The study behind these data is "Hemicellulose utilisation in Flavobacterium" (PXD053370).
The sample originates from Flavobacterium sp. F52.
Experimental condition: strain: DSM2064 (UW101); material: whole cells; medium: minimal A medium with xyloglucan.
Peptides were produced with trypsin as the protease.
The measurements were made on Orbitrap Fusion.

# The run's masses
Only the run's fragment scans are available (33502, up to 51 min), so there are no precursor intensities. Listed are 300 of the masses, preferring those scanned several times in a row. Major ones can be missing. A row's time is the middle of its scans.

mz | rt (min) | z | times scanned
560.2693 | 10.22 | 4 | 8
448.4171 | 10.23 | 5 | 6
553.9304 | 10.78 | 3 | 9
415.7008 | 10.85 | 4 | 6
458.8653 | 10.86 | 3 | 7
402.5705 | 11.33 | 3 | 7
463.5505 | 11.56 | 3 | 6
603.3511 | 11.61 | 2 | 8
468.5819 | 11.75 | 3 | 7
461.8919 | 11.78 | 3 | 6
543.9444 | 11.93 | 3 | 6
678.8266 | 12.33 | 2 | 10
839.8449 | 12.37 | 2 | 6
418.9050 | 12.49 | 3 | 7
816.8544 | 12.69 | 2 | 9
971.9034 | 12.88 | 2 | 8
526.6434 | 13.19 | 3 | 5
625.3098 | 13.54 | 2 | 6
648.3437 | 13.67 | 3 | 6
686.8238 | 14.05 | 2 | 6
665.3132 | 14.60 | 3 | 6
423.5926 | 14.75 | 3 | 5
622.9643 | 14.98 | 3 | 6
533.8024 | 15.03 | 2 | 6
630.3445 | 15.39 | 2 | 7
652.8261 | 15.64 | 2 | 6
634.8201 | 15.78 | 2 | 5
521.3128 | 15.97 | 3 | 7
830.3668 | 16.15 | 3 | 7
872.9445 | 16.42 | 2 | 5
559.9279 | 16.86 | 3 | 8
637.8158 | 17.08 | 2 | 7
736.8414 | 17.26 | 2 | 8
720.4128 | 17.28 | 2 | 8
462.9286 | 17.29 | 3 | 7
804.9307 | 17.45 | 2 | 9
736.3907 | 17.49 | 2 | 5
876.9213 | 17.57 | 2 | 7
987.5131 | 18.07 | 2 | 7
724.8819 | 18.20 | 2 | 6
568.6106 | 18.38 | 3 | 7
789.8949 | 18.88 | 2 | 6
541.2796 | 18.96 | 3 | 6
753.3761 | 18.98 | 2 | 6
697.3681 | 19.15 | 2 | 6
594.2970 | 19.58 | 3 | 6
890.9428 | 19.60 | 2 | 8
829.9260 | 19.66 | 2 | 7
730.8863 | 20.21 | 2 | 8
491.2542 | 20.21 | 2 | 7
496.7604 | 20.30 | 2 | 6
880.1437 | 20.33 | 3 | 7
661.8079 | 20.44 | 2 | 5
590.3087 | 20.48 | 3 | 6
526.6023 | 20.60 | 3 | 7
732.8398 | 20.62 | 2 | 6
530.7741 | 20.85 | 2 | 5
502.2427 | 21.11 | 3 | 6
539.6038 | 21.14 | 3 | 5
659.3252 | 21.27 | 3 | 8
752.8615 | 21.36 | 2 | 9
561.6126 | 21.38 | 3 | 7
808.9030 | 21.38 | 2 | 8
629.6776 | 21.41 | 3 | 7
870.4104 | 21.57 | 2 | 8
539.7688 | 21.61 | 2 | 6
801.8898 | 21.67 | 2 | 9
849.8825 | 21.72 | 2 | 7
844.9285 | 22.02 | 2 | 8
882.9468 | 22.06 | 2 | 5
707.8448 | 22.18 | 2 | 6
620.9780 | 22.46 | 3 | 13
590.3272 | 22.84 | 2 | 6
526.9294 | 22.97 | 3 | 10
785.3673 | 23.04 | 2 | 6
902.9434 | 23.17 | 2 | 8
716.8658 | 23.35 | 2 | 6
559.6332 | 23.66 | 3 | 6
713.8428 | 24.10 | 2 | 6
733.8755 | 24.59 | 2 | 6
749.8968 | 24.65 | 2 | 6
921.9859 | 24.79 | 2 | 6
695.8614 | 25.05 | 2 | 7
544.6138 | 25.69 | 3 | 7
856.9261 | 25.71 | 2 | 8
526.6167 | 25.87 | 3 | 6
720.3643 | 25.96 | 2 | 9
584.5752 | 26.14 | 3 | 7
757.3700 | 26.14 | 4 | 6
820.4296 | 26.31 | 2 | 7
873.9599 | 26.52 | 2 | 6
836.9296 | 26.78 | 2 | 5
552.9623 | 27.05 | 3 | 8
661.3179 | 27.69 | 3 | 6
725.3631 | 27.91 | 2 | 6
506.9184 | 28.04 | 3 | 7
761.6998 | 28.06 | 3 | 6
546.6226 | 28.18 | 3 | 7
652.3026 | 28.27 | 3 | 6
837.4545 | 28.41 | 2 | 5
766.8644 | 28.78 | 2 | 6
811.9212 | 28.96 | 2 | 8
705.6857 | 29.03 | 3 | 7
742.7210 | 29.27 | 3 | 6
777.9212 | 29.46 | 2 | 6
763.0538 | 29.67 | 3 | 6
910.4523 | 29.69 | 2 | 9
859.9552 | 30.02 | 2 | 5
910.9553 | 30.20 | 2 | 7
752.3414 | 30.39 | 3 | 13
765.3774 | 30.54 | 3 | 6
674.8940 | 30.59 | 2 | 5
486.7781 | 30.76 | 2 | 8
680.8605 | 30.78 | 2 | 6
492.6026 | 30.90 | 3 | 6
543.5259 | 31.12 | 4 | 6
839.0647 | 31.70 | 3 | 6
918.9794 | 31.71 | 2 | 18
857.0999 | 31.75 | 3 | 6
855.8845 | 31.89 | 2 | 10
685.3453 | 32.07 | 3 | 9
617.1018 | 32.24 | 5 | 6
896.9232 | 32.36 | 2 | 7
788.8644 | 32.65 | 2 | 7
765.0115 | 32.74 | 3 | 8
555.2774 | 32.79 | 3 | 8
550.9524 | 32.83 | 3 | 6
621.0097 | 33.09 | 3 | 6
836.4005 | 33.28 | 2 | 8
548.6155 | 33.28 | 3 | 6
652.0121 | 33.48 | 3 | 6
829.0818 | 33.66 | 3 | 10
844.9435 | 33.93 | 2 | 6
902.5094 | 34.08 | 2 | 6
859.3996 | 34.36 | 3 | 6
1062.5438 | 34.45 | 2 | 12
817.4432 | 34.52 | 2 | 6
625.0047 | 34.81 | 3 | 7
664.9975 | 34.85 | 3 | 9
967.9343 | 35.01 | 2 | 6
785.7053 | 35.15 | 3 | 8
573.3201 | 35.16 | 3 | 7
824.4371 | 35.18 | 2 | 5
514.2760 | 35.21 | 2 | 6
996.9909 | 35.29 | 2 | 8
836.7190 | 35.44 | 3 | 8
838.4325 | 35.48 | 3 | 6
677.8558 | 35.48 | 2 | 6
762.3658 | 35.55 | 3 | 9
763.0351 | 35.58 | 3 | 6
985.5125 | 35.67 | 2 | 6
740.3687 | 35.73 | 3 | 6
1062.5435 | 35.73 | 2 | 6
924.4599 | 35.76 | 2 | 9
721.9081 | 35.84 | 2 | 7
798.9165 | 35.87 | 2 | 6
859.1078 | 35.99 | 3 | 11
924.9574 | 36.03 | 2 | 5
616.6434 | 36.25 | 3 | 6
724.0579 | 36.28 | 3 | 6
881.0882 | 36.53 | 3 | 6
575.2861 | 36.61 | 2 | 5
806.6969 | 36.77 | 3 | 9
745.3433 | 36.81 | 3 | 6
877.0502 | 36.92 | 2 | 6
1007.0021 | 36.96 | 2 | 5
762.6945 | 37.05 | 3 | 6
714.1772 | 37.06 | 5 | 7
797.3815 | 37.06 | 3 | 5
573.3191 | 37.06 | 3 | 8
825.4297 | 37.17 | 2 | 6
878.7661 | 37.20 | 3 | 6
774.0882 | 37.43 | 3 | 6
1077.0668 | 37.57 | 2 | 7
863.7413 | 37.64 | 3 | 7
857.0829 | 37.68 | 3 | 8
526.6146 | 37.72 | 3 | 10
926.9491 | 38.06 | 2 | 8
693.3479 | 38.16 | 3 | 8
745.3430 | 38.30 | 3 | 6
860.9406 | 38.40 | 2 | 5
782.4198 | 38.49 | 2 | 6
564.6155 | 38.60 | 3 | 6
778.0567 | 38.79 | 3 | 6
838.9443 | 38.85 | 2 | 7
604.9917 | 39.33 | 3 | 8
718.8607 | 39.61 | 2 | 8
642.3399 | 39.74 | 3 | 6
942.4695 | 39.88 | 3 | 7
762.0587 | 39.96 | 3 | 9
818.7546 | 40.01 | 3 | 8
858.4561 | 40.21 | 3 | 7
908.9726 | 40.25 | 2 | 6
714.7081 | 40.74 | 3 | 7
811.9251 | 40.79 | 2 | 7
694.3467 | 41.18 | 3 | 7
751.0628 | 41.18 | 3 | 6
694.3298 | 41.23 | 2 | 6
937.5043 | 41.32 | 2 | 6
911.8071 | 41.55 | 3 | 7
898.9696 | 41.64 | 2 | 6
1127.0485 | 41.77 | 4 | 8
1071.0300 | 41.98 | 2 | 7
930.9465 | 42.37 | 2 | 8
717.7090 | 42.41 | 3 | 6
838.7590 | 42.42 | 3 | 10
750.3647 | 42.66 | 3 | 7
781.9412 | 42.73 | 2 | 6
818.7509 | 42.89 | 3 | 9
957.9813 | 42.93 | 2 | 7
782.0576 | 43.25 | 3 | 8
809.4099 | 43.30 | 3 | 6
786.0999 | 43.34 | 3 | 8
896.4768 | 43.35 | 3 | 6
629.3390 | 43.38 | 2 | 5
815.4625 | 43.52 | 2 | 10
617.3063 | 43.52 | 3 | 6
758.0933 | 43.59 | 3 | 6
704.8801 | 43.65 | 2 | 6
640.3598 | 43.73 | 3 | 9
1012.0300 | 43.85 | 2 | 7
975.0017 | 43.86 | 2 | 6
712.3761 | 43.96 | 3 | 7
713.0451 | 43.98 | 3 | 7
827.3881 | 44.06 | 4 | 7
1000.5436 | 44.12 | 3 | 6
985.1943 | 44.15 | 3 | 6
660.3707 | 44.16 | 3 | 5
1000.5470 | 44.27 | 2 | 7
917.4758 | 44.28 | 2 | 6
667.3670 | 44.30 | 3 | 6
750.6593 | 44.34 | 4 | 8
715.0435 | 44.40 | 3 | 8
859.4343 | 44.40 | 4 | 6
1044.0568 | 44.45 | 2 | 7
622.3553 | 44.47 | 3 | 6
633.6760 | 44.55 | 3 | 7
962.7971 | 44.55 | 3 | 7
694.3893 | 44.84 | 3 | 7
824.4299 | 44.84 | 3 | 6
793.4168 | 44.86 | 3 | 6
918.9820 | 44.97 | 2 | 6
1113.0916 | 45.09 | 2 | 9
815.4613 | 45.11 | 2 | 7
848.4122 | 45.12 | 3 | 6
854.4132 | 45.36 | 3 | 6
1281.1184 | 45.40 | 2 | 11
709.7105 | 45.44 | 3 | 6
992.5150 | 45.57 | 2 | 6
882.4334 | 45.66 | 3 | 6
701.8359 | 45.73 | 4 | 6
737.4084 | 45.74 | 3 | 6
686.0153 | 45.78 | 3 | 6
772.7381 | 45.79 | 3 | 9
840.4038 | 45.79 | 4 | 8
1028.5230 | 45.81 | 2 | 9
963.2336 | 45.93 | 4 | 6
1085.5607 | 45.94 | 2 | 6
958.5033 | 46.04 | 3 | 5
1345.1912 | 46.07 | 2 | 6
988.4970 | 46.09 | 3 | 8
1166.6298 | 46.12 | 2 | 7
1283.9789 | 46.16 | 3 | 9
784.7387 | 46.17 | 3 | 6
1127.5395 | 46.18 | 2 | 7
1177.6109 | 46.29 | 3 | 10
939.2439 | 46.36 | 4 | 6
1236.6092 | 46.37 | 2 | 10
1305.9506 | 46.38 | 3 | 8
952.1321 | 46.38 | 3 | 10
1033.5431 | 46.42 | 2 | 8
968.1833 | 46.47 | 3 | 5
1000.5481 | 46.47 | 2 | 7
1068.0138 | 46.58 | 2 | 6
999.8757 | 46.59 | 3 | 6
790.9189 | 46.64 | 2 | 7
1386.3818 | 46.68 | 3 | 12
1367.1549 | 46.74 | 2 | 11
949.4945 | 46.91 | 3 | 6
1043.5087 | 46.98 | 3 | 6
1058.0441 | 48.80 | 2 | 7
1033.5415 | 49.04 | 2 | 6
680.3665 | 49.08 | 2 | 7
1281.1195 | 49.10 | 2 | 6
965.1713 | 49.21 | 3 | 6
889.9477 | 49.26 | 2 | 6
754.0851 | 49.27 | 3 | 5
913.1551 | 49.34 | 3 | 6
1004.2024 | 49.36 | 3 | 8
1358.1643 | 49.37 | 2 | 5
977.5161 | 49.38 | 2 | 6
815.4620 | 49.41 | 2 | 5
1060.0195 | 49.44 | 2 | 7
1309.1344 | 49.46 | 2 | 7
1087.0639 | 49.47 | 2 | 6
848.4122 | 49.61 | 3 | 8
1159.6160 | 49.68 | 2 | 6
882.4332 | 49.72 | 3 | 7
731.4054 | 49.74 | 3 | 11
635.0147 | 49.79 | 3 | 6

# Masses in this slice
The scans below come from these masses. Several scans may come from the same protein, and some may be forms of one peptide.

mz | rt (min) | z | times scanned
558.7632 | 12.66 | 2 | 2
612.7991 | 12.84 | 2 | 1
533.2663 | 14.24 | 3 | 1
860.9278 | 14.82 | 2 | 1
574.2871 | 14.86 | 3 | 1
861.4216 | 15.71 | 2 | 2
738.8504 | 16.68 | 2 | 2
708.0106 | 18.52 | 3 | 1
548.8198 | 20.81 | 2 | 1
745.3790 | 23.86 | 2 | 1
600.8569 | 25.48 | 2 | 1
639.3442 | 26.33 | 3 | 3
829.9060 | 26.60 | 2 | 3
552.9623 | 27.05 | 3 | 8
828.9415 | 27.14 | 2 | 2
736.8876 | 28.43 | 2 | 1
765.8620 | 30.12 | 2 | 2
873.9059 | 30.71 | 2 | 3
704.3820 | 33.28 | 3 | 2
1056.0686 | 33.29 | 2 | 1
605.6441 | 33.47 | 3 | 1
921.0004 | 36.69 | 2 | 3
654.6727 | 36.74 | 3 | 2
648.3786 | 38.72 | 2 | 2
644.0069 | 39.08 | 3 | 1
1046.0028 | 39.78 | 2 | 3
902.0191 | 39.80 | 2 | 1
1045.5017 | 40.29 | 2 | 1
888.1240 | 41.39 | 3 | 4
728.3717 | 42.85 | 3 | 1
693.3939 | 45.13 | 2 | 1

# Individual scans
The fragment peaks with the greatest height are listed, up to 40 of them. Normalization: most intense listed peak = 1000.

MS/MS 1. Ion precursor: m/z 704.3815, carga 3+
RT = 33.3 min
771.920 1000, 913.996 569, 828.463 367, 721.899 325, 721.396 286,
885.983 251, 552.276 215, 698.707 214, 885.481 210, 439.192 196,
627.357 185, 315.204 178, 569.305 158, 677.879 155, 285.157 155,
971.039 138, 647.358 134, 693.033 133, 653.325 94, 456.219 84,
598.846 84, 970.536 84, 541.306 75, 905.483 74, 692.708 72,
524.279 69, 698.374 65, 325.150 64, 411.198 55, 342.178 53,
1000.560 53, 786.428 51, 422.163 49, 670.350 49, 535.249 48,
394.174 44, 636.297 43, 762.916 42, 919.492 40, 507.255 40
Top hit: GNLGNITSTGPVTIDKLDPAK, 99%
Explained peaks: 771.92 -> y15(2+), 914.00 -> y18(2+), 828.46 -> y16(2+), 721.90 -> y14(2+)+i, 721.40 -> y14(2+), 885.98 -> y17(2+)+i, 552.28 -> b6-NH3, 698.71 -> prec-NH3(3+), 885.48 -> y17(2+), 439.19 -> b5-NH3, 627.36 -> y12(2+), 315.20 -> y3, 569.31 -> b6, 677.88 -> y13(2+), 285.16 -> b3, 971.04 -> y19(2+)+i, 647.36 -> y19(3+), 653.33 -> b7-NH3, 456.22 -> b5, 598.85 -> y11(2+), 970.54 -> y19(2+), 541.31 -> a6, 905.48 -> y18-NH3(2+), 698.37 -> prec-H2O(3+), 325.15 -> b4-NH3, 342.18 -> b4, 1000.56 -> y9, 786.43 -> y7, 670.35 -> b7, 762.92 -> y15-H2O(2+)

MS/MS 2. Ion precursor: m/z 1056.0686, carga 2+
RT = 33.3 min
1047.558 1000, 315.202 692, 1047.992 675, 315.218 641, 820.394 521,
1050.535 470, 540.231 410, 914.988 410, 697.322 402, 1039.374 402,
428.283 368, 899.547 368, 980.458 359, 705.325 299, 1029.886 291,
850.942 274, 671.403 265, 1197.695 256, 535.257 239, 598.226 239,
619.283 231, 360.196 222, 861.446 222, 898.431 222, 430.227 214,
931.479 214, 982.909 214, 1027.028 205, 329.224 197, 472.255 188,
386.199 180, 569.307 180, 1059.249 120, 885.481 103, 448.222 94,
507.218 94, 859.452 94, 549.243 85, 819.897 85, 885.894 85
Same neutral mass as scan 1, in a different charge state and at about the same time. Recurring here: that scan's b6, y3 and y17(2+).
Top hit: GNLGNITSTGPVTIDKLDPAK, 90%
Explained peaks: 1047.56 -> prec-NH3(2+), 315.20 -> y3, 671.40 -> y6, 898.43 -> b10-NH3, 430.23 -> y4, 386.20 -> int(GNIT), 569.31 -> b6, 885.48 -> y17(2+)

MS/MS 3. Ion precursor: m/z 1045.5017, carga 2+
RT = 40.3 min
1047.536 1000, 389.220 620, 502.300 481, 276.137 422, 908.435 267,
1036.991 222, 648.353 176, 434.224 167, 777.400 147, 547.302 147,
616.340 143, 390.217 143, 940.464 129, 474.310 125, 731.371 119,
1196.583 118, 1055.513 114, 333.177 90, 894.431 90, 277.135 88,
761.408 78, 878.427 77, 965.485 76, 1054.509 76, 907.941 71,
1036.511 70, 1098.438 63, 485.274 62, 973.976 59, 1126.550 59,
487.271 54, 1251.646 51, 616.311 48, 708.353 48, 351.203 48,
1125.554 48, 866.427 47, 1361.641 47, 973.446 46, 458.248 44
Top hit: FQLINDYAANYETLTDAK, 95%
Explained peaks: 389.22 -> b3, 502.30 -> b4, 276.14 -> b2, 1036.99 -> prec-NH3(2+), 648.35 -> y6, 434.22 -> y4, 777.40 -> y7, 547.30 -> y5, 616.34 -> b5, 940.46 -> y8, 474.31 -> a4, 731.37 -> b6, 1196.58 -> y11, 333.18 -> y3, 894.43 -> b7, 965.49 -> b8, 1054.51 -> y9, 907.94 -> y16(2+), 1036.51 -> b9, 485.27 -> b4-NH3, 1126.55 -> y10+i, 1125.55 -> y10

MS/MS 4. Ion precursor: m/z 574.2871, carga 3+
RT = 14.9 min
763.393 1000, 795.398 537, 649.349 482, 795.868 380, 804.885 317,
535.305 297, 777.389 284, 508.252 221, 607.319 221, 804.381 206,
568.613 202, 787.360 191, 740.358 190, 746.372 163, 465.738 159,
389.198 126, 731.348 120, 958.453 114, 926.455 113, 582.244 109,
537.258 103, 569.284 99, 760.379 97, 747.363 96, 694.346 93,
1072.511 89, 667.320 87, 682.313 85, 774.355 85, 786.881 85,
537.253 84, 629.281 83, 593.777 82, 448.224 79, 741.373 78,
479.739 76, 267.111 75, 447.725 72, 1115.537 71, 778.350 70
Top hit: IQEHVSTYNNSSTIK, 99%
Explained peaks: 763.39 -> y7, 795.40 -> b7, 649.35 -> y6, 795.87 -> y14-NH3(2+), 804.89 -> y14(2+)+i, 535.31 -> y5, 777.39 -> b7-H2O, 508.25 -> b4, 607.32 -> b5, 804.38 -> y14(2+), 568.61 -> prec-NH3(3+), 740.36 -> y13(2+), 746.37 -> y7-NH3, 389.20 -> b7-H2O(2+), 731.35 -> b13(2+), 958.45 -> b8, 926.46 -> y8, 694.35 -> b6, 1072.51 -> b9, 667.32 -> y12-NH3(2+), 593.78 -> b10(2+), 479.74 -> b8(2+)

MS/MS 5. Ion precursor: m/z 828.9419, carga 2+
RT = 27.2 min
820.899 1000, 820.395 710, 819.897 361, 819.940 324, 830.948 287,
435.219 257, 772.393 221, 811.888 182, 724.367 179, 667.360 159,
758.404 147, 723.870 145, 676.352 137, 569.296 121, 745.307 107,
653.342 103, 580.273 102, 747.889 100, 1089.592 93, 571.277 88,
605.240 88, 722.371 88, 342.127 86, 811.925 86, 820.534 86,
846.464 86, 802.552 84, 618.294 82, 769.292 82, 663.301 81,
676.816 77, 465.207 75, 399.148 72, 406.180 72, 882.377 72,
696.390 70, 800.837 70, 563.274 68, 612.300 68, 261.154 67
Top hit: LPDELKDGLIQSSNK, 99%
Explained peaks: 819.94 -> prec-H2O(2+), 435.22 -> y4, 772.39 -> y14(2+), 724.37 -> y13(2+)+i, 723.87 -> y13(2+), 676.35 -> y6, 1089.59 -> y10, 342.13 -> int(PDE), 846.46 -> y8, 696.39 -> b6, 563.27 -> y5, 261.15 -> y2

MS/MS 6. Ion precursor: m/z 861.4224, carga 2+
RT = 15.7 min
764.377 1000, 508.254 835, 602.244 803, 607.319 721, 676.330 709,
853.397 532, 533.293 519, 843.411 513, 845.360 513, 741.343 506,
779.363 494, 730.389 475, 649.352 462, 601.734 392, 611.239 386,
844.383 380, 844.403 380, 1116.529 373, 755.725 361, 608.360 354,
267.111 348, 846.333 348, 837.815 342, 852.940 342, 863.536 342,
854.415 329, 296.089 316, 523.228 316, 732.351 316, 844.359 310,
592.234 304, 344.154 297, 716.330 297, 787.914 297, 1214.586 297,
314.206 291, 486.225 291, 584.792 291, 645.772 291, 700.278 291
Relative to scan 4, this peptide measures about 0.99 Da heavier. Recurring here: scan 4's b4, b5 and y6. Shifted by that mass: that scan's y7 to 764.38.
Top hit: IQEHVSTYN(deam)NSSTIK, 75%
Explained peaks: 764.38 -> y7, 508.25 -> b4, 607.32 -> b5, 676.33 -> y12(2+), 779.36 -> b14-H2O(2+), 649.35 -> y6, 1214.59 -> y11

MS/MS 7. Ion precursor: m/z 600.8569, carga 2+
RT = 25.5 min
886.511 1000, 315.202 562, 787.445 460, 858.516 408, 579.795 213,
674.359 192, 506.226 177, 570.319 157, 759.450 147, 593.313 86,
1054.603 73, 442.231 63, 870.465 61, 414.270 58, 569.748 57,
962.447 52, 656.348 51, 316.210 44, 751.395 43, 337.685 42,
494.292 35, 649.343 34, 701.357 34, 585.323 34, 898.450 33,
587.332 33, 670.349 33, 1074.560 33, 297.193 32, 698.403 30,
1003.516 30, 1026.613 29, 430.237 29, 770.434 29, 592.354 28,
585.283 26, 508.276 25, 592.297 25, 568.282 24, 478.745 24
Top hit: GRPYLSIVPAK, 99%
Explained peaks: 886.51 -> b8, 315.20 -> y3, 787.45 -> b7, 858.52 -> a8, 674.36 -> b6, 759.45 -> a7, 1054.60 -> b10, 414.27 -> y4, 656.35 -> b6-H2O, 337.69 -> b6(2+), 494.29 -> y9(2+), 587.33 -> b5, 297.19 -> y3-H2O, 1026.61 -> a10

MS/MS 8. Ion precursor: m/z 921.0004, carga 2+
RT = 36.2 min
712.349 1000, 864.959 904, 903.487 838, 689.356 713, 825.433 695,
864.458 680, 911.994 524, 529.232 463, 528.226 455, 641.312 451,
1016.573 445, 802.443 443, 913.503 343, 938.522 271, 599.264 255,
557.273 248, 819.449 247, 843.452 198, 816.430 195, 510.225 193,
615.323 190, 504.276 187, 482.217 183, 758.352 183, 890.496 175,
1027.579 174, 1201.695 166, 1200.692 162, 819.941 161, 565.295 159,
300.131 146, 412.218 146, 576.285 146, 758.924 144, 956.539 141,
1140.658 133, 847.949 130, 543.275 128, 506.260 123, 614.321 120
Top hit: LPDSDLAIITIGQGKDGK, 99%
Explained peaks: 712.35 -> b7, 864.96 -> y17(2+)+i, 903.49 -> y9, 689.36 -> y7, 825.43 -> b8, 864.46 -> y17(2+), 911.99 -> prec-H2O(2+), 528.23 -> b5, 641.31 -> b6, 1016.57 -> y10, 802.44 -> y8, 938.52 -> b9, 599.26 -> int(PDSDLA), 504.28 -> y5, 1201.70 -> y12+i, 1200.69 -> y12, 847.95 -> b17(2+), 614.32 -> y6-H2O

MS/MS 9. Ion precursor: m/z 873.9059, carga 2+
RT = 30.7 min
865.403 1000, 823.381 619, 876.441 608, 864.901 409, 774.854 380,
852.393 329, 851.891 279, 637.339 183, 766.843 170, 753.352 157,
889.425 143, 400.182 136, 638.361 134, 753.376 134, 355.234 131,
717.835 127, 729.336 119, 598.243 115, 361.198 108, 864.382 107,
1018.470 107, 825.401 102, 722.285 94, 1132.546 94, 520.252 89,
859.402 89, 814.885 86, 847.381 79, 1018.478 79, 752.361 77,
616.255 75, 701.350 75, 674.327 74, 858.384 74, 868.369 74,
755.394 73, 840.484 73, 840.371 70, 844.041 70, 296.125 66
Top hit: TPNSSELEHDYLWR, 99%
Explained peaks: 865.40 -> prec-NH3(2+), 823.38 -> y13(2+), 864.90 -> prec-H2O(2+), 774.85 -> y12(2+), 637.34 -> y4, 889.43 -> y6, 400.18 -> b4, 717.84 -> y11(2+), 729.34 -> b7, 598.24 -> b6-H2O, 361.20 -> y2, 1018.48 -> y7, 752.36 -> y5, 616.26 -> b6, 674.33 -> y10(2+), 858.38 -> b8, 840.37 -> b8-H2O, 296.13 -> b3-NH3

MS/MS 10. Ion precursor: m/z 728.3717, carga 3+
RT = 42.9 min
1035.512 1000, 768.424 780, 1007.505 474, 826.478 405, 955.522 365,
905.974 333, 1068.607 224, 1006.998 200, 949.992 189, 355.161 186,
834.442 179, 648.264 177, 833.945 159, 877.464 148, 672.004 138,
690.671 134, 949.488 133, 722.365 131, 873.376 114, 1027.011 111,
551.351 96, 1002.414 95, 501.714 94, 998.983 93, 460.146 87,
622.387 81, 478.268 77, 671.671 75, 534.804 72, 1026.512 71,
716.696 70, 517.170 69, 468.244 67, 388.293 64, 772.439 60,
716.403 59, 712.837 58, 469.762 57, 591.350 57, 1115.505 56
Top hit: IGN(deam)SGSMPQEIIEGFAYLKK, 98%
Explained peaks: 1035.51 -> y19(2+), 768.42 -> y13(2+), 1007.51 -> y18(2+)+i, 826.48 -> y7, 955.52 -> y8, 905.97 -> y16(2+), 1068.61 -> y9, 1007.00 -> y18(2+), 949.99 -> y17(2+)+i, 355.16 -> b4-H2O, 834.44 -> y14(2+)+i, 648.26 -> b7, 833.95 -> y14(2+), 877.46 -> y15(2+), 672.00 -> y18(3+)+i, 949.49 -> y17(2+), 722.37 -> prec-H2O(3+), 873.38 -> b9, 1027.01 -> y19-NH3(2+), 551.35 -> y4, 1002.41 -> b10, 622.39 -> y5, 478.27 -> y8(2+), 671.67 -> y18(3+), 534.80 -> y9(2+), 1026.51 -> y19-H2O(2+), 468.24 -> int(PQEI), 388.29 -> y3, 591.35 -> y10(2+), 1115.51 -> b11

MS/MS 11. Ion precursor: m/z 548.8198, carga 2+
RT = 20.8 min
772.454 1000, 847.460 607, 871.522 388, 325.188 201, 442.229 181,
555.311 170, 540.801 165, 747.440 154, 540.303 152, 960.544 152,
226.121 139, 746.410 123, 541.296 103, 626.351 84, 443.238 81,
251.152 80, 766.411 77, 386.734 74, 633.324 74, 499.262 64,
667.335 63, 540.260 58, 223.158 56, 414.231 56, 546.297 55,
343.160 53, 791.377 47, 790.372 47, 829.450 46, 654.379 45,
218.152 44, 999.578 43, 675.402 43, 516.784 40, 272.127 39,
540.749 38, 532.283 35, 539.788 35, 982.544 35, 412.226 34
Top hit: PQVPSSAVIAK, 99%
Explained peaks: 772.45 -> y8, 871.52 -> y9, 325.19 -> b3, 442.23 -> int(PSSAV), 555.31 -> int(PSSAVI), 540.80 -> prec-NH3(2+)+i, 540.30 -> prec-NH3(2+), 226.12 -> b2, 766.41 -> b8, 386.73 -> y8(2+), 667.34 -> b7, 343.16 -> int(PSSA), 218.15 -> y2, 999.58 -> y10, 675.40 -> y7, 982.54 -> y10-NH3

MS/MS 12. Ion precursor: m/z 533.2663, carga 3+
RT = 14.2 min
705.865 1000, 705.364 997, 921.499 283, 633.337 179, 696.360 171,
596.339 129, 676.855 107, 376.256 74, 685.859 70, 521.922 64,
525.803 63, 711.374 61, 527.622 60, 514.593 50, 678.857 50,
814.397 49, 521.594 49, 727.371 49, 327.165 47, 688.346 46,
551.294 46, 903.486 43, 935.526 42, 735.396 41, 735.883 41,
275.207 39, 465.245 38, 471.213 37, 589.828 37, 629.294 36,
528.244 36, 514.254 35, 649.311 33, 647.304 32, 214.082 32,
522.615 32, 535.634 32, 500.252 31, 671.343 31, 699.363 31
Top hit: GMGSSEKPLDGYTKK, 99%
Explained peaks: 705.87 -> y13(2+)+i, 705.36 -> y13(2+), 921.50 -> y8, 633.34 -> y11(2+), 696.36 -> y13-H2O(2+), 596.34 -> y5, 676.86 -> y12(2+), 376.26 -> y3, 711.37 -> y6, 903.49 -> y8-H2O, 275.21 -> y2, 589.83 -> y10(2+), 647.30 -> int(PLDGYT)

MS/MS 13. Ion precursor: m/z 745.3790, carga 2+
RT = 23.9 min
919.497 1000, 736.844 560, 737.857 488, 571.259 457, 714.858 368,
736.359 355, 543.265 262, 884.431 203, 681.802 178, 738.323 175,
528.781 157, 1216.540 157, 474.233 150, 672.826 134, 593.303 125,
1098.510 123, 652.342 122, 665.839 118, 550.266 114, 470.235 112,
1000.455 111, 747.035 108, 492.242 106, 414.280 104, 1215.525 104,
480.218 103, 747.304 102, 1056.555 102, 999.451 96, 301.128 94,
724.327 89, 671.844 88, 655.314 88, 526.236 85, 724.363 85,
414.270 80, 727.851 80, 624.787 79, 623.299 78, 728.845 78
Top hit: FNTAHPAVNISYR, 90%
Explained peaks: 919.50 -> y8, 571.26 -> b5, 543.27 -> a5, 528.78 -> y9(2+), 652.34 -> y5, 1056.56 -> y9, 671.84 -> y12(2+)

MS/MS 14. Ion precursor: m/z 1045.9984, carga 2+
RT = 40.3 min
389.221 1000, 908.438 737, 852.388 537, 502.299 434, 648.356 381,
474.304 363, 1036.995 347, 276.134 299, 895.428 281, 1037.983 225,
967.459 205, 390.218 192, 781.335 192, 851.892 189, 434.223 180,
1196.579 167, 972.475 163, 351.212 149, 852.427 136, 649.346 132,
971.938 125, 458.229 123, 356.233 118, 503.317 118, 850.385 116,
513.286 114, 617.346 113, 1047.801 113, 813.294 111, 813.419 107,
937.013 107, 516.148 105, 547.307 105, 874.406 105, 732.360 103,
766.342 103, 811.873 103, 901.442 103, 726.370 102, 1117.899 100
Top hit: FQLLN(deam)DYAANYETLTDAK, 50% or FQLIN(deam)DYAANYETLTDAK, 50%
Explained peaks (first sequence): 389.22 -> b3, 908.44 -> y16(2+), 502.30 -> b4, 648.36 -> y6, 474.30 -> a4, 1037.00 -> prec-H2O(2+), 276.13 -> b2, 895.43 -> b7, 851.89 -> y15(2+), 434.22 -> y4, 1196.58 -> y11, 972.48 -> y17(2+), 547.31 -> y5, 732.36 -> b6

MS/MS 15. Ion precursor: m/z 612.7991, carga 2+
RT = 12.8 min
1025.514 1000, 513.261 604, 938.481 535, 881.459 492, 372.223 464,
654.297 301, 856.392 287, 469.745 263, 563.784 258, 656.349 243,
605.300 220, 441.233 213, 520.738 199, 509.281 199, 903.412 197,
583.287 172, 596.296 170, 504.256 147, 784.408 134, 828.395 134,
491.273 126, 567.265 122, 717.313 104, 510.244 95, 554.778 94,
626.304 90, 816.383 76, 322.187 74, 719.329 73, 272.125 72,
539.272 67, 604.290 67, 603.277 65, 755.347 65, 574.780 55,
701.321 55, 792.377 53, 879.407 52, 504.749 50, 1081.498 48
Top hit: ALHSVNPTDDR, 90%
Explained peaks: 605.30 -> b6-NH3, 520.74 -> y9(2+), 903.41 -> y8, 717.31 -> y6, 816.38 -> y7, 322.19 -> b3, 604.29 -> prec-NH3(2+), 603.28 -> y5

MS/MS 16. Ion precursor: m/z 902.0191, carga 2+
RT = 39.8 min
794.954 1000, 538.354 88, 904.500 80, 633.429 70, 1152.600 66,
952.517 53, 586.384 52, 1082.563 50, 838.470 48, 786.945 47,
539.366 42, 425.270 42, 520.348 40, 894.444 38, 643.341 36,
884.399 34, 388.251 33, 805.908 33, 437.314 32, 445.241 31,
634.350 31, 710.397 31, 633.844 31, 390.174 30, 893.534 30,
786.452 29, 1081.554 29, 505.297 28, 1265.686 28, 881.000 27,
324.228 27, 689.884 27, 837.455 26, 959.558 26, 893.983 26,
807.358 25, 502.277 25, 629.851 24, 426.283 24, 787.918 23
Top hit: TIPLLLAENHDVVGLAK, 99%
Explained peaks: 794.95 -> y15(2+), 538.35 -> b5, 633.43 -> b6-H2O, 1152.60 -> y11, 952.52 -> y9, 586.38 -> y6, 838.47 -> y8, 425.27 -> b4, 520.35 -> b5-H2O, 388.25 -> y4, 786.45 -> y15-NH3(2+), 1081.55 -> y10, 1265.69 -> y12, 324.23 -> int(IPL), 689.88 -> y13(2+)

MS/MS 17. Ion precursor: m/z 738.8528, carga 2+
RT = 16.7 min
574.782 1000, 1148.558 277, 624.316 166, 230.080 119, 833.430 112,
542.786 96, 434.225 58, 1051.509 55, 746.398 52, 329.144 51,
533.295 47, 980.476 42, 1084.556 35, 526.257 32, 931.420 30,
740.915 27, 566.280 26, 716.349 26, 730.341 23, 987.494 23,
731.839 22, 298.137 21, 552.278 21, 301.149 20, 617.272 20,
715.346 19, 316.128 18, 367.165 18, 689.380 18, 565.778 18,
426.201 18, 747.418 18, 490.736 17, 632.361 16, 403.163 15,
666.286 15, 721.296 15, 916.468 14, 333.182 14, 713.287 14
Top hit: DNVPAM(ox)SGGVVTDAK, 99%
Explained peaks: 574.78 -> y12(2+), 1148.56 -> y12, 624.32 -> y13(2+), 230.08 -> b2, 833.43 -> y9, 542.79 -> y12-CH4SO(2+), 434.23 -> y4, 1051.51 -> y11, 746.40 -> y8, 329.14 -> b3, 533.30 -> y5, 980.48 -> y10, 1084.56 -> y12-CH4SO, 526.26 -> y11(2+), 566.28 -> y12-NH3(2+), 730.34 -> prec-NH3(2+), 301.15 -> a3, 689.38 -> y7, 565.78 -> y12-H2O(2+), 426.20 -> b4, 490.74 -> y10(2+), 632.36 -> y6, 403.16 -> int(PAM(ox)S), 916.47 -> y10-CH4SO, 333.18 -> y3, 713.29 -> b7-H2O

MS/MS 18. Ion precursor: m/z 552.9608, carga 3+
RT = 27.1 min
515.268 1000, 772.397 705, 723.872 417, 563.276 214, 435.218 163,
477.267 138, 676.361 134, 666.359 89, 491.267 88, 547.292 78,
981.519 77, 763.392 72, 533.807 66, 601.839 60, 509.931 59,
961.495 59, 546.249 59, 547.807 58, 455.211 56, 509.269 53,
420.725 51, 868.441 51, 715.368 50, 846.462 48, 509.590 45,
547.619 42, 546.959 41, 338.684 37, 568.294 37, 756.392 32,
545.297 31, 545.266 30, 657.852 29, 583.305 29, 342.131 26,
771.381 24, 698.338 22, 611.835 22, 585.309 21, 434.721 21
Same neutral mass as scan 5, at another charge and at about the same time. The peaks in common include that scan's y4, y5, y6, y8, y13(2+) and y14(2+).
Top hit: LPDELKDGLIQSSNK, 99%
Explained peaks: 515.27 -> y14(3+), 772.40 -> y14(2+), 723.87 -> y13(2+), 563.28 -> y5, 435.22 -> y4, 676.36 -> y6, 666.36 -> y12(2+), 491.27 -> b9(2+), 547.29 -> prec-NH3(3+), 981.52 -> b9, 763.39 -> y14-H2O(2+), 601.84 -> y11(2+), 961.50 -> y9, 546.25 -> y5-NH3, 547.81 -> b10(2+), 455.21 -> b4, 868.44 -> b8, 715.37 -> y13-NH3(2+), 846.46 -> y8, 546.96 -> prec-H2O(3+), 338.68 -> y6(2+), 568.29 -> b5, 545.30 -> y10(2+), 545.27 -> y5-H2O, 657.85 -> y12-NH3(2+), 583.31 -> int(PDELK), 342.13 -> int(PDE), 698.34 -> int(PDELKD), 611.84 -> b11(2+), 434.72 -> b8(2+)

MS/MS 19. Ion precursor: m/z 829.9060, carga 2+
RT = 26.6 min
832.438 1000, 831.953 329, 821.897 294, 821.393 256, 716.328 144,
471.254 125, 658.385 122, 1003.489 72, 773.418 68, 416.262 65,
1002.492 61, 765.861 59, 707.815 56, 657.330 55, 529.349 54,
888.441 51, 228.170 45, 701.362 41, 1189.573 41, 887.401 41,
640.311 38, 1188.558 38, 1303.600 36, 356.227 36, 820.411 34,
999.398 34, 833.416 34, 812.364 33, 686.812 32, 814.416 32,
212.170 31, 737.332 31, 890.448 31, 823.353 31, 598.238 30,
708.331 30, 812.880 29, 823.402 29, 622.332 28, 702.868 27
Top hit: KVQDWNDDEIGAIR, 99%
Explained peaks: 821.90 -> prec-NH3(2+)+i, 821.39 -> prec-NH3(2+), 716.33 -> y12(2+), 471.25 -> b4, 658.39 -> y6, 1003.49 -> y9+i, 773.42 -> y7, 416.26 -> y4, 1002.49 -> y9, 765.86 -> y13(2+), 707.82 -> y12-NH3(2+), 657.33 -> b5, 529.35 -> y5, 888.44 -> y8, 228.17 -> b2, 640.31 -> b5-NH3, 1188.56 -> y10, 1303.60 -> y11, 356.23 -> b3

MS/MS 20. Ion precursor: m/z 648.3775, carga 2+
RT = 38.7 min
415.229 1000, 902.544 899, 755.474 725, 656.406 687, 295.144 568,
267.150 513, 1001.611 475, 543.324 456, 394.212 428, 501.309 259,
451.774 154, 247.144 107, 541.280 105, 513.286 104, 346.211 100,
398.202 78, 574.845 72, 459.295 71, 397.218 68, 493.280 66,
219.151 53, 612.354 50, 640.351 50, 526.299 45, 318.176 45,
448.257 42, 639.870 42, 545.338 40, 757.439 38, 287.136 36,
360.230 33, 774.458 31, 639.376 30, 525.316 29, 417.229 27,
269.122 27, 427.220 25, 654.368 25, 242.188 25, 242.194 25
Top hit: FFVFVLKPGNK, 99%
Explained peaks: 415.23 -> y4, 902.54 -> y8, 755.47 -> y7, 656.41 -> y6, 295.14 -> b2, 267.15 -> a2, 1001.61 -> y9, 543.32 -> y5, 394.21 -> b3, 501.31 -> y9(2+), 451.77 -> y8(2+), 247.14 -> int(FV), 541.28 -> b4, 513.29 -> a4, 346.21 -> int(VFV), 398.20 -> y4-NH3, 574.85 -> y10(2+), 459.30 -> int(VFVL), 397.22 -> y4-H2O, 493.28 -> int(FVFV), 219.15 -> int(FV-CO), 612.35 -> a5, 640.35 -> b5, 526.30 -> y5-NH3, 318.18 -> y3, 639.87 -> prec-NH3(2+), 360.23 -> int(FVL), 639.38 -> prec-H2O(2+), 269.12 -> int(PGN), 242.19 -> int(LK)

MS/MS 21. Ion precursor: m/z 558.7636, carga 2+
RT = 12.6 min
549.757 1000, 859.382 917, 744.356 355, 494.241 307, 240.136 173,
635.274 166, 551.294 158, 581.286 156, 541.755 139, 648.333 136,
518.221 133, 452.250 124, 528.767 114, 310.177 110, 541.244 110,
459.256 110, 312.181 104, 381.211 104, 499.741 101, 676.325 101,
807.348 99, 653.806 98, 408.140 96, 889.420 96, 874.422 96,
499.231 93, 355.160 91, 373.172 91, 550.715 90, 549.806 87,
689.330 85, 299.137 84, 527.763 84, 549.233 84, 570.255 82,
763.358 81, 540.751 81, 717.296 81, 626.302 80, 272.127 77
Top hit: EKDYEAAYK, 99%
Explained peaks: 549.76 -> prec-H2O(2+), 859.38 -> y7, 744.36 -> y6, 494.24 -> y8(2+), 240.14 -> b2-H2O, 581.29 -> y5, 518.22 -> b4-H2O, 452.25 -> y4, 310.18 -> y2, 381.21 -> y3, 807.35 -> b7, 408.14 -> int(DYE), 355.16 -> b3-H2O, 373.17 -> b3

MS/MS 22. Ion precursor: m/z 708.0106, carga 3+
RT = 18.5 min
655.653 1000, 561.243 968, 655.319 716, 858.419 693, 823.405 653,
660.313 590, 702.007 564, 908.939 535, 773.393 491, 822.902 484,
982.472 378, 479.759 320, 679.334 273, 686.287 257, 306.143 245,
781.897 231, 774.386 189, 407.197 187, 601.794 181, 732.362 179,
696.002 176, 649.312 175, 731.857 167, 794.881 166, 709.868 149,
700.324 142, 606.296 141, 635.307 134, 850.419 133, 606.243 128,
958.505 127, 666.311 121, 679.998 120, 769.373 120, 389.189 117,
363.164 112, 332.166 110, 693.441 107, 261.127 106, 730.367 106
Top hit: SAFTAGQKEEN(deam)GKLVPC(cam)ER, 98%
Explained peaks: 655.65 -> y17(3+)+i, 561.24 -> y4, 655.32 -> y17(3+), 858.42 -> y15(2+), 823.41 -> y14(2+)+i, 660.31 -> y5, 702.01 -> prec-H2O(3+), 908.94 -> y16(2+), 773.39 -> y6, 822.90 -> y14(2+), 982.47 -> y17(2+), 479.76 -> y8(2+), 306.14 -> b3, 774.39 -> b8-NH3, 407.20 -> b4, 601.79 -> y10(2+), 732.36 -> b14(2+)+i, 731.86 -> b14(2+), 606.30 -> y16(3+), 958.51 -> y8, 666.31 -> y11(2+), 730.37 -> y12(2+)

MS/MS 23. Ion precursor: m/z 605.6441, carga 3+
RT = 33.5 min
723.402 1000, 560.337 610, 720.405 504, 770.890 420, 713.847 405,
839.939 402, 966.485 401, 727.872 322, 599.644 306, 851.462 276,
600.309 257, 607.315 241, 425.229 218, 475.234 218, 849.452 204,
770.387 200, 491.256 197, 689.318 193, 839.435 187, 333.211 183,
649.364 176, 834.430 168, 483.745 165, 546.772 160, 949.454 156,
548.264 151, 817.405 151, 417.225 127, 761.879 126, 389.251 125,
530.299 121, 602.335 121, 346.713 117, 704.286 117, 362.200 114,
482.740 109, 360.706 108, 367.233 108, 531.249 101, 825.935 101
Top hit: FKLPYAEDQYNIVSK, 90%
Explained peaks: 723.40 -> y6, 560.34 -> y5, 720.41 -> b6, 713.85 -> y12(2+), 966.49 -> y8, 599.64 -> prec-H2O(3+), 851.46 -> y7, 425.23 -> b7(2+), 475.23 -> y8-NH3(2+), 849.45 -> b7, 770.39 -> y13(2+), 333.21 -> y3, 649.36 -> b5, 834.43 -> y14(2+), 483.75 -> y8(2+), 546.77 -> b9(2+), 949.45 -> y8-NH3, 548.26 -> y9(2+), 417.23 -> y7-H2O(2+), 761.88 -> y13-NH3(2+), 389.25 -> b3, 704.29 -> int(PYAEDQ), 362.20 -> y6(2+), 482.74 -> b8(2+), 360.71 -> b6(2+)

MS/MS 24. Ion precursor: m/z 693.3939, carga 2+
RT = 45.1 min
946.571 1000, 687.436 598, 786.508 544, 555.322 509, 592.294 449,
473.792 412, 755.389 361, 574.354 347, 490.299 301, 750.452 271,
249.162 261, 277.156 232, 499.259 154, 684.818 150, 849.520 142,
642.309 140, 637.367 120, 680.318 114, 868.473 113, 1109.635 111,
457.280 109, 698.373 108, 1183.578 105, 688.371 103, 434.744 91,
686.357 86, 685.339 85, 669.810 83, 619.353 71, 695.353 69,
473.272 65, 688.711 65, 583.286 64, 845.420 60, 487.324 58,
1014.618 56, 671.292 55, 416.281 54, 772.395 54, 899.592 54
Top hit: YIYPVLFPFVK, 99%
Explained peaks: 946.57 -> y8, 555.32 -> y9(2+), 473.79 -> y8(2+), 490.30 -> y4, 750.45 -> y6, 249.16 -> a2, 277.16 -> b2, 849.52 -> y7, 637.37 -> y5, 1109.64 -> y9, 457.28 -> int(PVLF), 473.27 -> y4-NH3

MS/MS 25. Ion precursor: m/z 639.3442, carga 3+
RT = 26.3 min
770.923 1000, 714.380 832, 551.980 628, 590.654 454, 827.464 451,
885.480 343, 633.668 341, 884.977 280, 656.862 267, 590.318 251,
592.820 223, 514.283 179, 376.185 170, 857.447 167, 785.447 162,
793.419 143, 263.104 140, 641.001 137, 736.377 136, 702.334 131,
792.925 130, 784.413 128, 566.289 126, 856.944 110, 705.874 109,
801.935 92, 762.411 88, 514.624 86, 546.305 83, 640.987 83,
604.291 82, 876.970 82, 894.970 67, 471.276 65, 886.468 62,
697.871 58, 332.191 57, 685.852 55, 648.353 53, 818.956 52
Top hit: FDILDKNERPAATLQGK, 99%
Explained peaks: 770.92 -> y14(2+), 714.38 -> y13(2+), 551.98 -> y15(3+), 590.65 -> y16(3+)+i, 827.46 -> y15(2+), 885.48 -> y16(2+)+i, 633.67 -> prec-NH3(3+), 884.98 -> y16(2+), 656.86 -> y12(2+), 590.32 -> y16(3+), 592.82 -> y11(2+), 514.28 -> y14(3+), 376.19 -> b3, 857.45 -> b15(2+)+i, 785.45 -> y8, 793.42 -> b14(2+)+i, 263.10 -> b2, 736.38 -> b13(2+), 792.93 -> b14(2+), 784.41 -> b14-NH3(2+), 566.29 -> b9(2+), 856.94 -> b15(2+), 705.87 -> y13-NH3(2+), 762.41 -> y14-NH3(2+), 604.29 -> b5, 471.28 -> y9(2+), 332.19 -> y3, 685.85 -> b12(2+), 648.35 -> y12-NH3(2+), 818.96 -> y15-NH3(2+)

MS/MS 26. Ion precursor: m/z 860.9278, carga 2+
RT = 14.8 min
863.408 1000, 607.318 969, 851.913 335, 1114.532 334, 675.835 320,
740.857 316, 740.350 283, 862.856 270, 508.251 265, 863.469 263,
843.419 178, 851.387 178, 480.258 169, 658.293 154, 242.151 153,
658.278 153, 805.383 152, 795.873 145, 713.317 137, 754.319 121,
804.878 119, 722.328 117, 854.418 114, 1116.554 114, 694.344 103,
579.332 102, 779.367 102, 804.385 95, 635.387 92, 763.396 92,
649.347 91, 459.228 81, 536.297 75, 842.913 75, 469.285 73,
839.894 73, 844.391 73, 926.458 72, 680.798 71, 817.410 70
The same neutral mass as scan 4, at another charge and at about the same time. Recurring here: that scan's b4, b5, b6, y6, y7, y8, y13(2+) and y14(2+).
Top hit: IQEHVSTYNNSSTIK, 99%
Explained peaks: 607.32 -> b5, 851.91 -> prec-H2O(2+), 1114.53 -> y10, 675.84 -> y12(2+), 740.86 -> y13(2+)+i, 740.35 -> y13(2+), 508.25 -> b4, 480.26 -> a4, 242.15 -> b2, 795.87 -> y14-NH3(2+), 722.33 -> b13-H2O(2+), 694.34 -> b6, 779.37 -> b14-NH3(2+), 804.39 -> y14(2+), 763.40 -> y7, 649.35 -> y6, 926.46 -> y8, 680.80 -> b12(2+)

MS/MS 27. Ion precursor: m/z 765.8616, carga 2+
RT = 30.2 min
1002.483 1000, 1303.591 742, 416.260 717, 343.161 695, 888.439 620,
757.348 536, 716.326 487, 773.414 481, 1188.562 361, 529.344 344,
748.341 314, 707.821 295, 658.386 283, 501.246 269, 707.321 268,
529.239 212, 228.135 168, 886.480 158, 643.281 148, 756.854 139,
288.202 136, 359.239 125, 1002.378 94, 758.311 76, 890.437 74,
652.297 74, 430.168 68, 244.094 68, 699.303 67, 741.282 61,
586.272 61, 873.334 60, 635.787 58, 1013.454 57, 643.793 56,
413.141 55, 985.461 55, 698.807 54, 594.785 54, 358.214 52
Against scan 19, this peptide measures about 128.09 Da lighter. Recurring here: scan 19's y5, y6, y7, y8, y9, y10, y11 and y12(2+). Moved by the same mass: that scan's b3 to 228.14 (b2 here), b4 to 343.16 (b3 here), b5 to 529.24 (b4 here).
Top hit: VQDWNDDEIGAIR, 99%
Explained peaks: 1002.48 -> y9, 1303.59 -> y11, 416.26 -> y4, 343.16 -> b3, 888.44 -> y8, 757.35 -> prec-NH3(2+), 716.33 -> y12(2+), 773.41 -> y7, 1188.56 -> y10, 529.34 -> y5, 707.82 -> y12-H2O(2+)+i, 658.39 -> y6, 501.25 -> a4, 707.32 -> y12-H2O(2+), 529.24 -> b4, 228.14 -> b2, 643.28 -> b5, 756.85 -> prec-H2O(2+), 288.20 -> y2, 359.24 -> y3, 1002.38 -> b8, 758.31 -> b6, 652.30 -> y11(2+), 430.17 -> int(QDW), 244.09 -> int(QD), 741.28 -> b6-NH3, 586.27 -> y10-NH3(2+), 873.33 -> b7, 985.46 -> y9-NH3, 594.79 -> y10(2+)

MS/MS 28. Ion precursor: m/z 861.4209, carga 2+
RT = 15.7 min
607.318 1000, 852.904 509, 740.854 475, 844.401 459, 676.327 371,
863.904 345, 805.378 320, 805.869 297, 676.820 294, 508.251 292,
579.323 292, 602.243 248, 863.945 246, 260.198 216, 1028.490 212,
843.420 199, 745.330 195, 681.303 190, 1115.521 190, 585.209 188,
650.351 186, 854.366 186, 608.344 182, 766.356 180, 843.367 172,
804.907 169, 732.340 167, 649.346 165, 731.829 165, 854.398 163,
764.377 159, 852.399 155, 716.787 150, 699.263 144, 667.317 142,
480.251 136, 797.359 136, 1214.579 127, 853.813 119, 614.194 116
Relative to scan 26, this peptide measures about 0.99 Da heavier. Shared peaks include that scan's b4, b5 and y6. Moved by the same mass, divided by the ion's charge: that scan's b12(2+) to 681.30, y7 to 764.38, y10 to 1115.52, y12(2+) to 676.33, y13(2+) to 740.85.
Top hit: IQEHVSTYN(deam)NSSTIK, 90% or IQEHVSTYNN(deam)SSTIK, 5%
Explained peaks (first sequence): 607.32 -> b5, 852.90 -> prec-NH3(2+), 740.85 -> y13(2+), 676.33 -> y12(2+), 508.25 -> b4, 579.32 -> a5, 260.20 -> y2, 1028.49 -> y9, 681.30 -> b12(2+), 1115.52 -> y10, 732.34 -> y13-NH3(2+), 649.35 -> y6, 731.83 -> b13(2+), 764.38 -> y7, 667.32 -> y12-H2O(2+), 1214.58 -> y11

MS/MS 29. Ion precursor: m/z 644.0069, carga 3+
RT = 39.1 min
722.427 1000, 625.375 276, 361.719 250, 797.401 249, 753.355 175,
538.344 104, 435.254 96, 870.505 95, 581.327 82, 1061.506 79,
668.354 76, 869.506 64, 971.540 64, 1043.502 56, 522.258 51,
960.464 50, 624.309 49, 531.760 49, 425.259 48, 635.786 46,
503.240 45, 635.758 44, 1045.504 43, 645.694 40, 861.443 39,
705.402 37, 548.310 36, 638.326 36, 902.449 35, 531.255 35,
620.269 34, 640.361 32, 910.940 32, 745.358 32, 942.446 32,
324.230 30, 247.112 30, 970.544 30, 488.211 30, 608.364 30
Top hit: PLIEQSEYTFPSIIHR, 99%
Explained peaks: 722.43 -> y6, 625.38 -> y5, 361.72 -> y6(2+), 797.40 -> b7, 538.34 -> y4, 435.25 -> y7(2+), 581.33 -> b5, 1061.51 -> b9, 668.35 -> b6, 869.51 -> y7, 1043.50 -> b9-H2O, 960.46 -> b8, 425.26 -> y3, 705.40 -> y6-NH3, 638.33 -> prec-NH3(3+), 640.36 -> a6, 942.45 -> b8-H2O, 324.23 -> b3, 970.54 -> y8

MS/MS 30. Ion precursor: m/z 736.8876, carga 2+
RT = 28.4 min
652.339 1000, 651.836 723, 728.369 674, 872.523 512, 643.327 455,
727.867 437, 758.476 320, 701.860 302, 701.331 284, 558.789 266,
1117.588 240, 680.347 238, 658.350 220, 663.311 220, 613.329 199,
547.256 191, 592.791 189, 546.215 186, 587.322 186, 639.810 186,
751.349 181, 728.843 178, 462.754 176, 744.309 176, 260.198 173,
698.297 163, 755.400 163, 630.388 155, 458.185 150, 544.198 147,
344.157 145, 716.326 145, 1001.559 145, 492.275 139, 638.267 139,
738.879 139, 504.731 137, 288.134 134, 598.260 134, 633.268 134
Top hit: GIWDENKEQLIK, 99%
Explained peaks: 652.34 -> y10(2+)+i, 651.84 -> y10(2+), 728.37 -> prec-NH3(2+), 872.52 -> y7, 643.33 -> y10-NH3(2+), 758.48 -> y6, 558.79 -> y9(2+), 260.20 -> y2, 630.39 -> y5, 1001.56 -> y8, 492.28 -> y8-H2O(2+)

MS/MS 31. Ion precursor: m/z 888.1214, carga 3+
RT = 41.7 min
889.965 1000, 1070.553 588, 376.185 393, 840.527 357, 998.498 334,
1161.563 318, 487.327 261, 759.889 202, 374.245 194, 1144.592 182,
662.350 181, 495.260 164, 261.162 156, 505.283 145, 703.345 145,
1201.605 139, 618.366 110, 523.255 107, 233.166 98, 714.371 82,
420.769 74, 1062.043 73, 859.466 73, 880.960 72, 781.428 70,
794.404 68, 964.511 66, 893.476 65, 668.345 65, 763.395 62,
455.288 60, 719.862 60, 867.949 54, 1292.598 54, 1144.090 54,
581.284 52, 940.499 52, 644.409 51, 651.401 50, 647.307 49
Top hit: LFDFPYYQQETYNLPVALANKK, 90%
Explained peaks: 1070.55 -> y18(2+), 376.19 -> b3, 840.53 -> y8, 495.26 -> a4, 261.16 -> b2, 1201.61 -> y20(2+), 523.26 -> b4, 233.17 -> a2, 420.77 -> y8(2+), 1062.04 -> y18-NH3(2+), 1144.09 -> y19(2+), 940.50 -> y16(2+), 644.41 -> y6

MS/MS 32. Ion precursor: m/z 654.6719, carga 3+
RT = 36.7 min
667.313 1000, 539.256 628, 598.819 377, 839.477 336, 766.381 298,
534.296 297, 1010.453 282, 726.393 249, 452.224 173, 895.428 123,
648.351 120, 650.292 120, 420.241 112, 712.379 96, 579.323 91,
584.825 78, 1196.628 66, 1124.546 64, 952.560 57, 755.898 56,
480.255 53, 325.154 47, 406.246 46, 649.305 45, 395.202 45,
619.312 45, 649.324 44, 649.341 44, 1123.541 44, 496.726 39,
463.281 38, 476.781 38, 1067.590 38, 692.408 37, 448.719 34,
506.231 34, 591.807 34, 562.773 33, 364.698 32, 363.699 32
Top hit: KHDVVFILDEVQSGYGR, 99%
Explained peaks: 667.31 -> y6, 539.26 -> y5, 598.82 -> b10(2+), 839.48 -> b7, 766.38 -> y7, 534.30 -> b9(2+), 1010.45 -> y9, 726.39 -> b6, 452.22 -> y4, 895.43 -> y8, 648.35 -> b11(2+), 650.29 -> y6-NH3, 420.24 -> b7(2+), 712.38 -> b12(2+), 579.32 -> b5, 1196.63 -> b10, 952.56 -> b8, 755.90 -> b13(2+), 480.26 -> b4, 325.15 -> y6-H2O(2+), 649.31 -> y6-H2O, 395.20 -> y3, 1123.54 -> y10, 496.73 -> y9-H2O(2+), 476.78 -> b8(2+), 1067.59 -> b9, 363.70 -> b6(2+)

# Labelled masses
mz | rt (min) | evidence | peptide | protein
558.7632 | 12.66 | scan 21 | EKDYEAAYK | -
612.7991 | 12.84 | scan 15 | ALHSVNPTDDR | -
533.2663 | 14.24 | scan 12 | GMGSSEKPLDGYTKK | -
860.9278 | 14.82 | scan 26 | IQEHVSTYNNSSTIK | -
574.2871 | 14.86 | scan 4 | IQEHVSTYNNSSTIK | -
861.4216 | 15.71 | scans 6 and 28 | IQEHVSTYN(deam)NSSTIK (site uncertain) | -
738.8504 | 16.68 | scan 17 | DNVPAM(ox)SGGVVTDAK | -
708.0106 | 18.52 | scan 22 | SAFTAGQKEEN(deam)GKLVPC(cam)ER | -
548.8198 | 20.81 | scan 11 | PQVPSSAVIAK | -
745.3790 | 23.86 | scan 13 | FNTAHPAVNISYR | -
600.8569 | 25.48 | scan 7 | GRPYLSIVPAK | -
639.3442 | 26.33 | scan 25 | FDILDKNERPAATLQGK | -
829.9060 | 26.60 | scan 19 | KVQDWNDDEIGAIR | rpsM
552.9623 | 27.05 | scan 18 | LPDELKDGLIQSSNK | -
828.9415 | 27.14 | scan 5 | LPDELKDGLIQSSNK | -
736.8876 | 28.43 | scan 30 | GIWDENKEQLIK | -
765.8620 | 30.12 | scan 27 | VQDWNDDEIGAIR | rpsM
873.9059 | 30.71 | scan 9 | TPNSSELEHDYLWR | -
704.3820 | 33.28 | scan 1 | GNLGNITSTGPVTIDKLDPAK | -
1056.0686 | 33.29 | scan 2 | GNLGNITSTGPVTIDKLDPAK | -
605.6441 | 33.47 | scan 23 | FKLPYAEDQYNIVSK | -
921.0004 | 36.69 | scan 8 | LPDSDLAIITIGQGKDGK | -
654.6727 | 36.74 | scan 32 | KHDVVFILDEVQSGYGR | -
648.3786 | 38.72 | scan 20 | FFVFVLKPGNK | -
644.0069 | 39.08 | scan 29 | PLIEQSEYTFPSIIHR | -
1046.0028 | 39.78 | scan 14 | FQLLN(deam)DYAANYETLTDAK (I or L uncertain) | OmpH family outer membrane protein (A0A444W4X9)
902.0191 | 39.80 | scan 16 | TIPLLLAENHDVVGLAK | -
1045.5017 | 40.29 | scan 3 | FQLINDYAANYETLTDAK | OmpH family outer membrane protein (A0A444W4X9)
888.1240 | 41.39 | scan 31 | LFDFPYYQQETYNLPVALANKK | -
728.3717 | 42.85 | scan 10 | IGN(deam)SGSMPQEIIEGFAYLKK | -
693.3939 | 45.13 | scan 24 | YIYPVLFPFVK | -

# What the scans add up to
- Scans 3 and 14: 2 peptides of OmpH family outer membrane protein (NU08_0367, A0A444W4X9, Flavobacterium anhuiense). These scans cover residues 75-92 of its 163 residues.
- Scans 19 and 27: 2 peptides of Small ribosomal subunit protein uS13 (rpsM, A0A1G5J806, Flavobacterium anhuiense). These scans cover residues 44-57 of its 124 residues.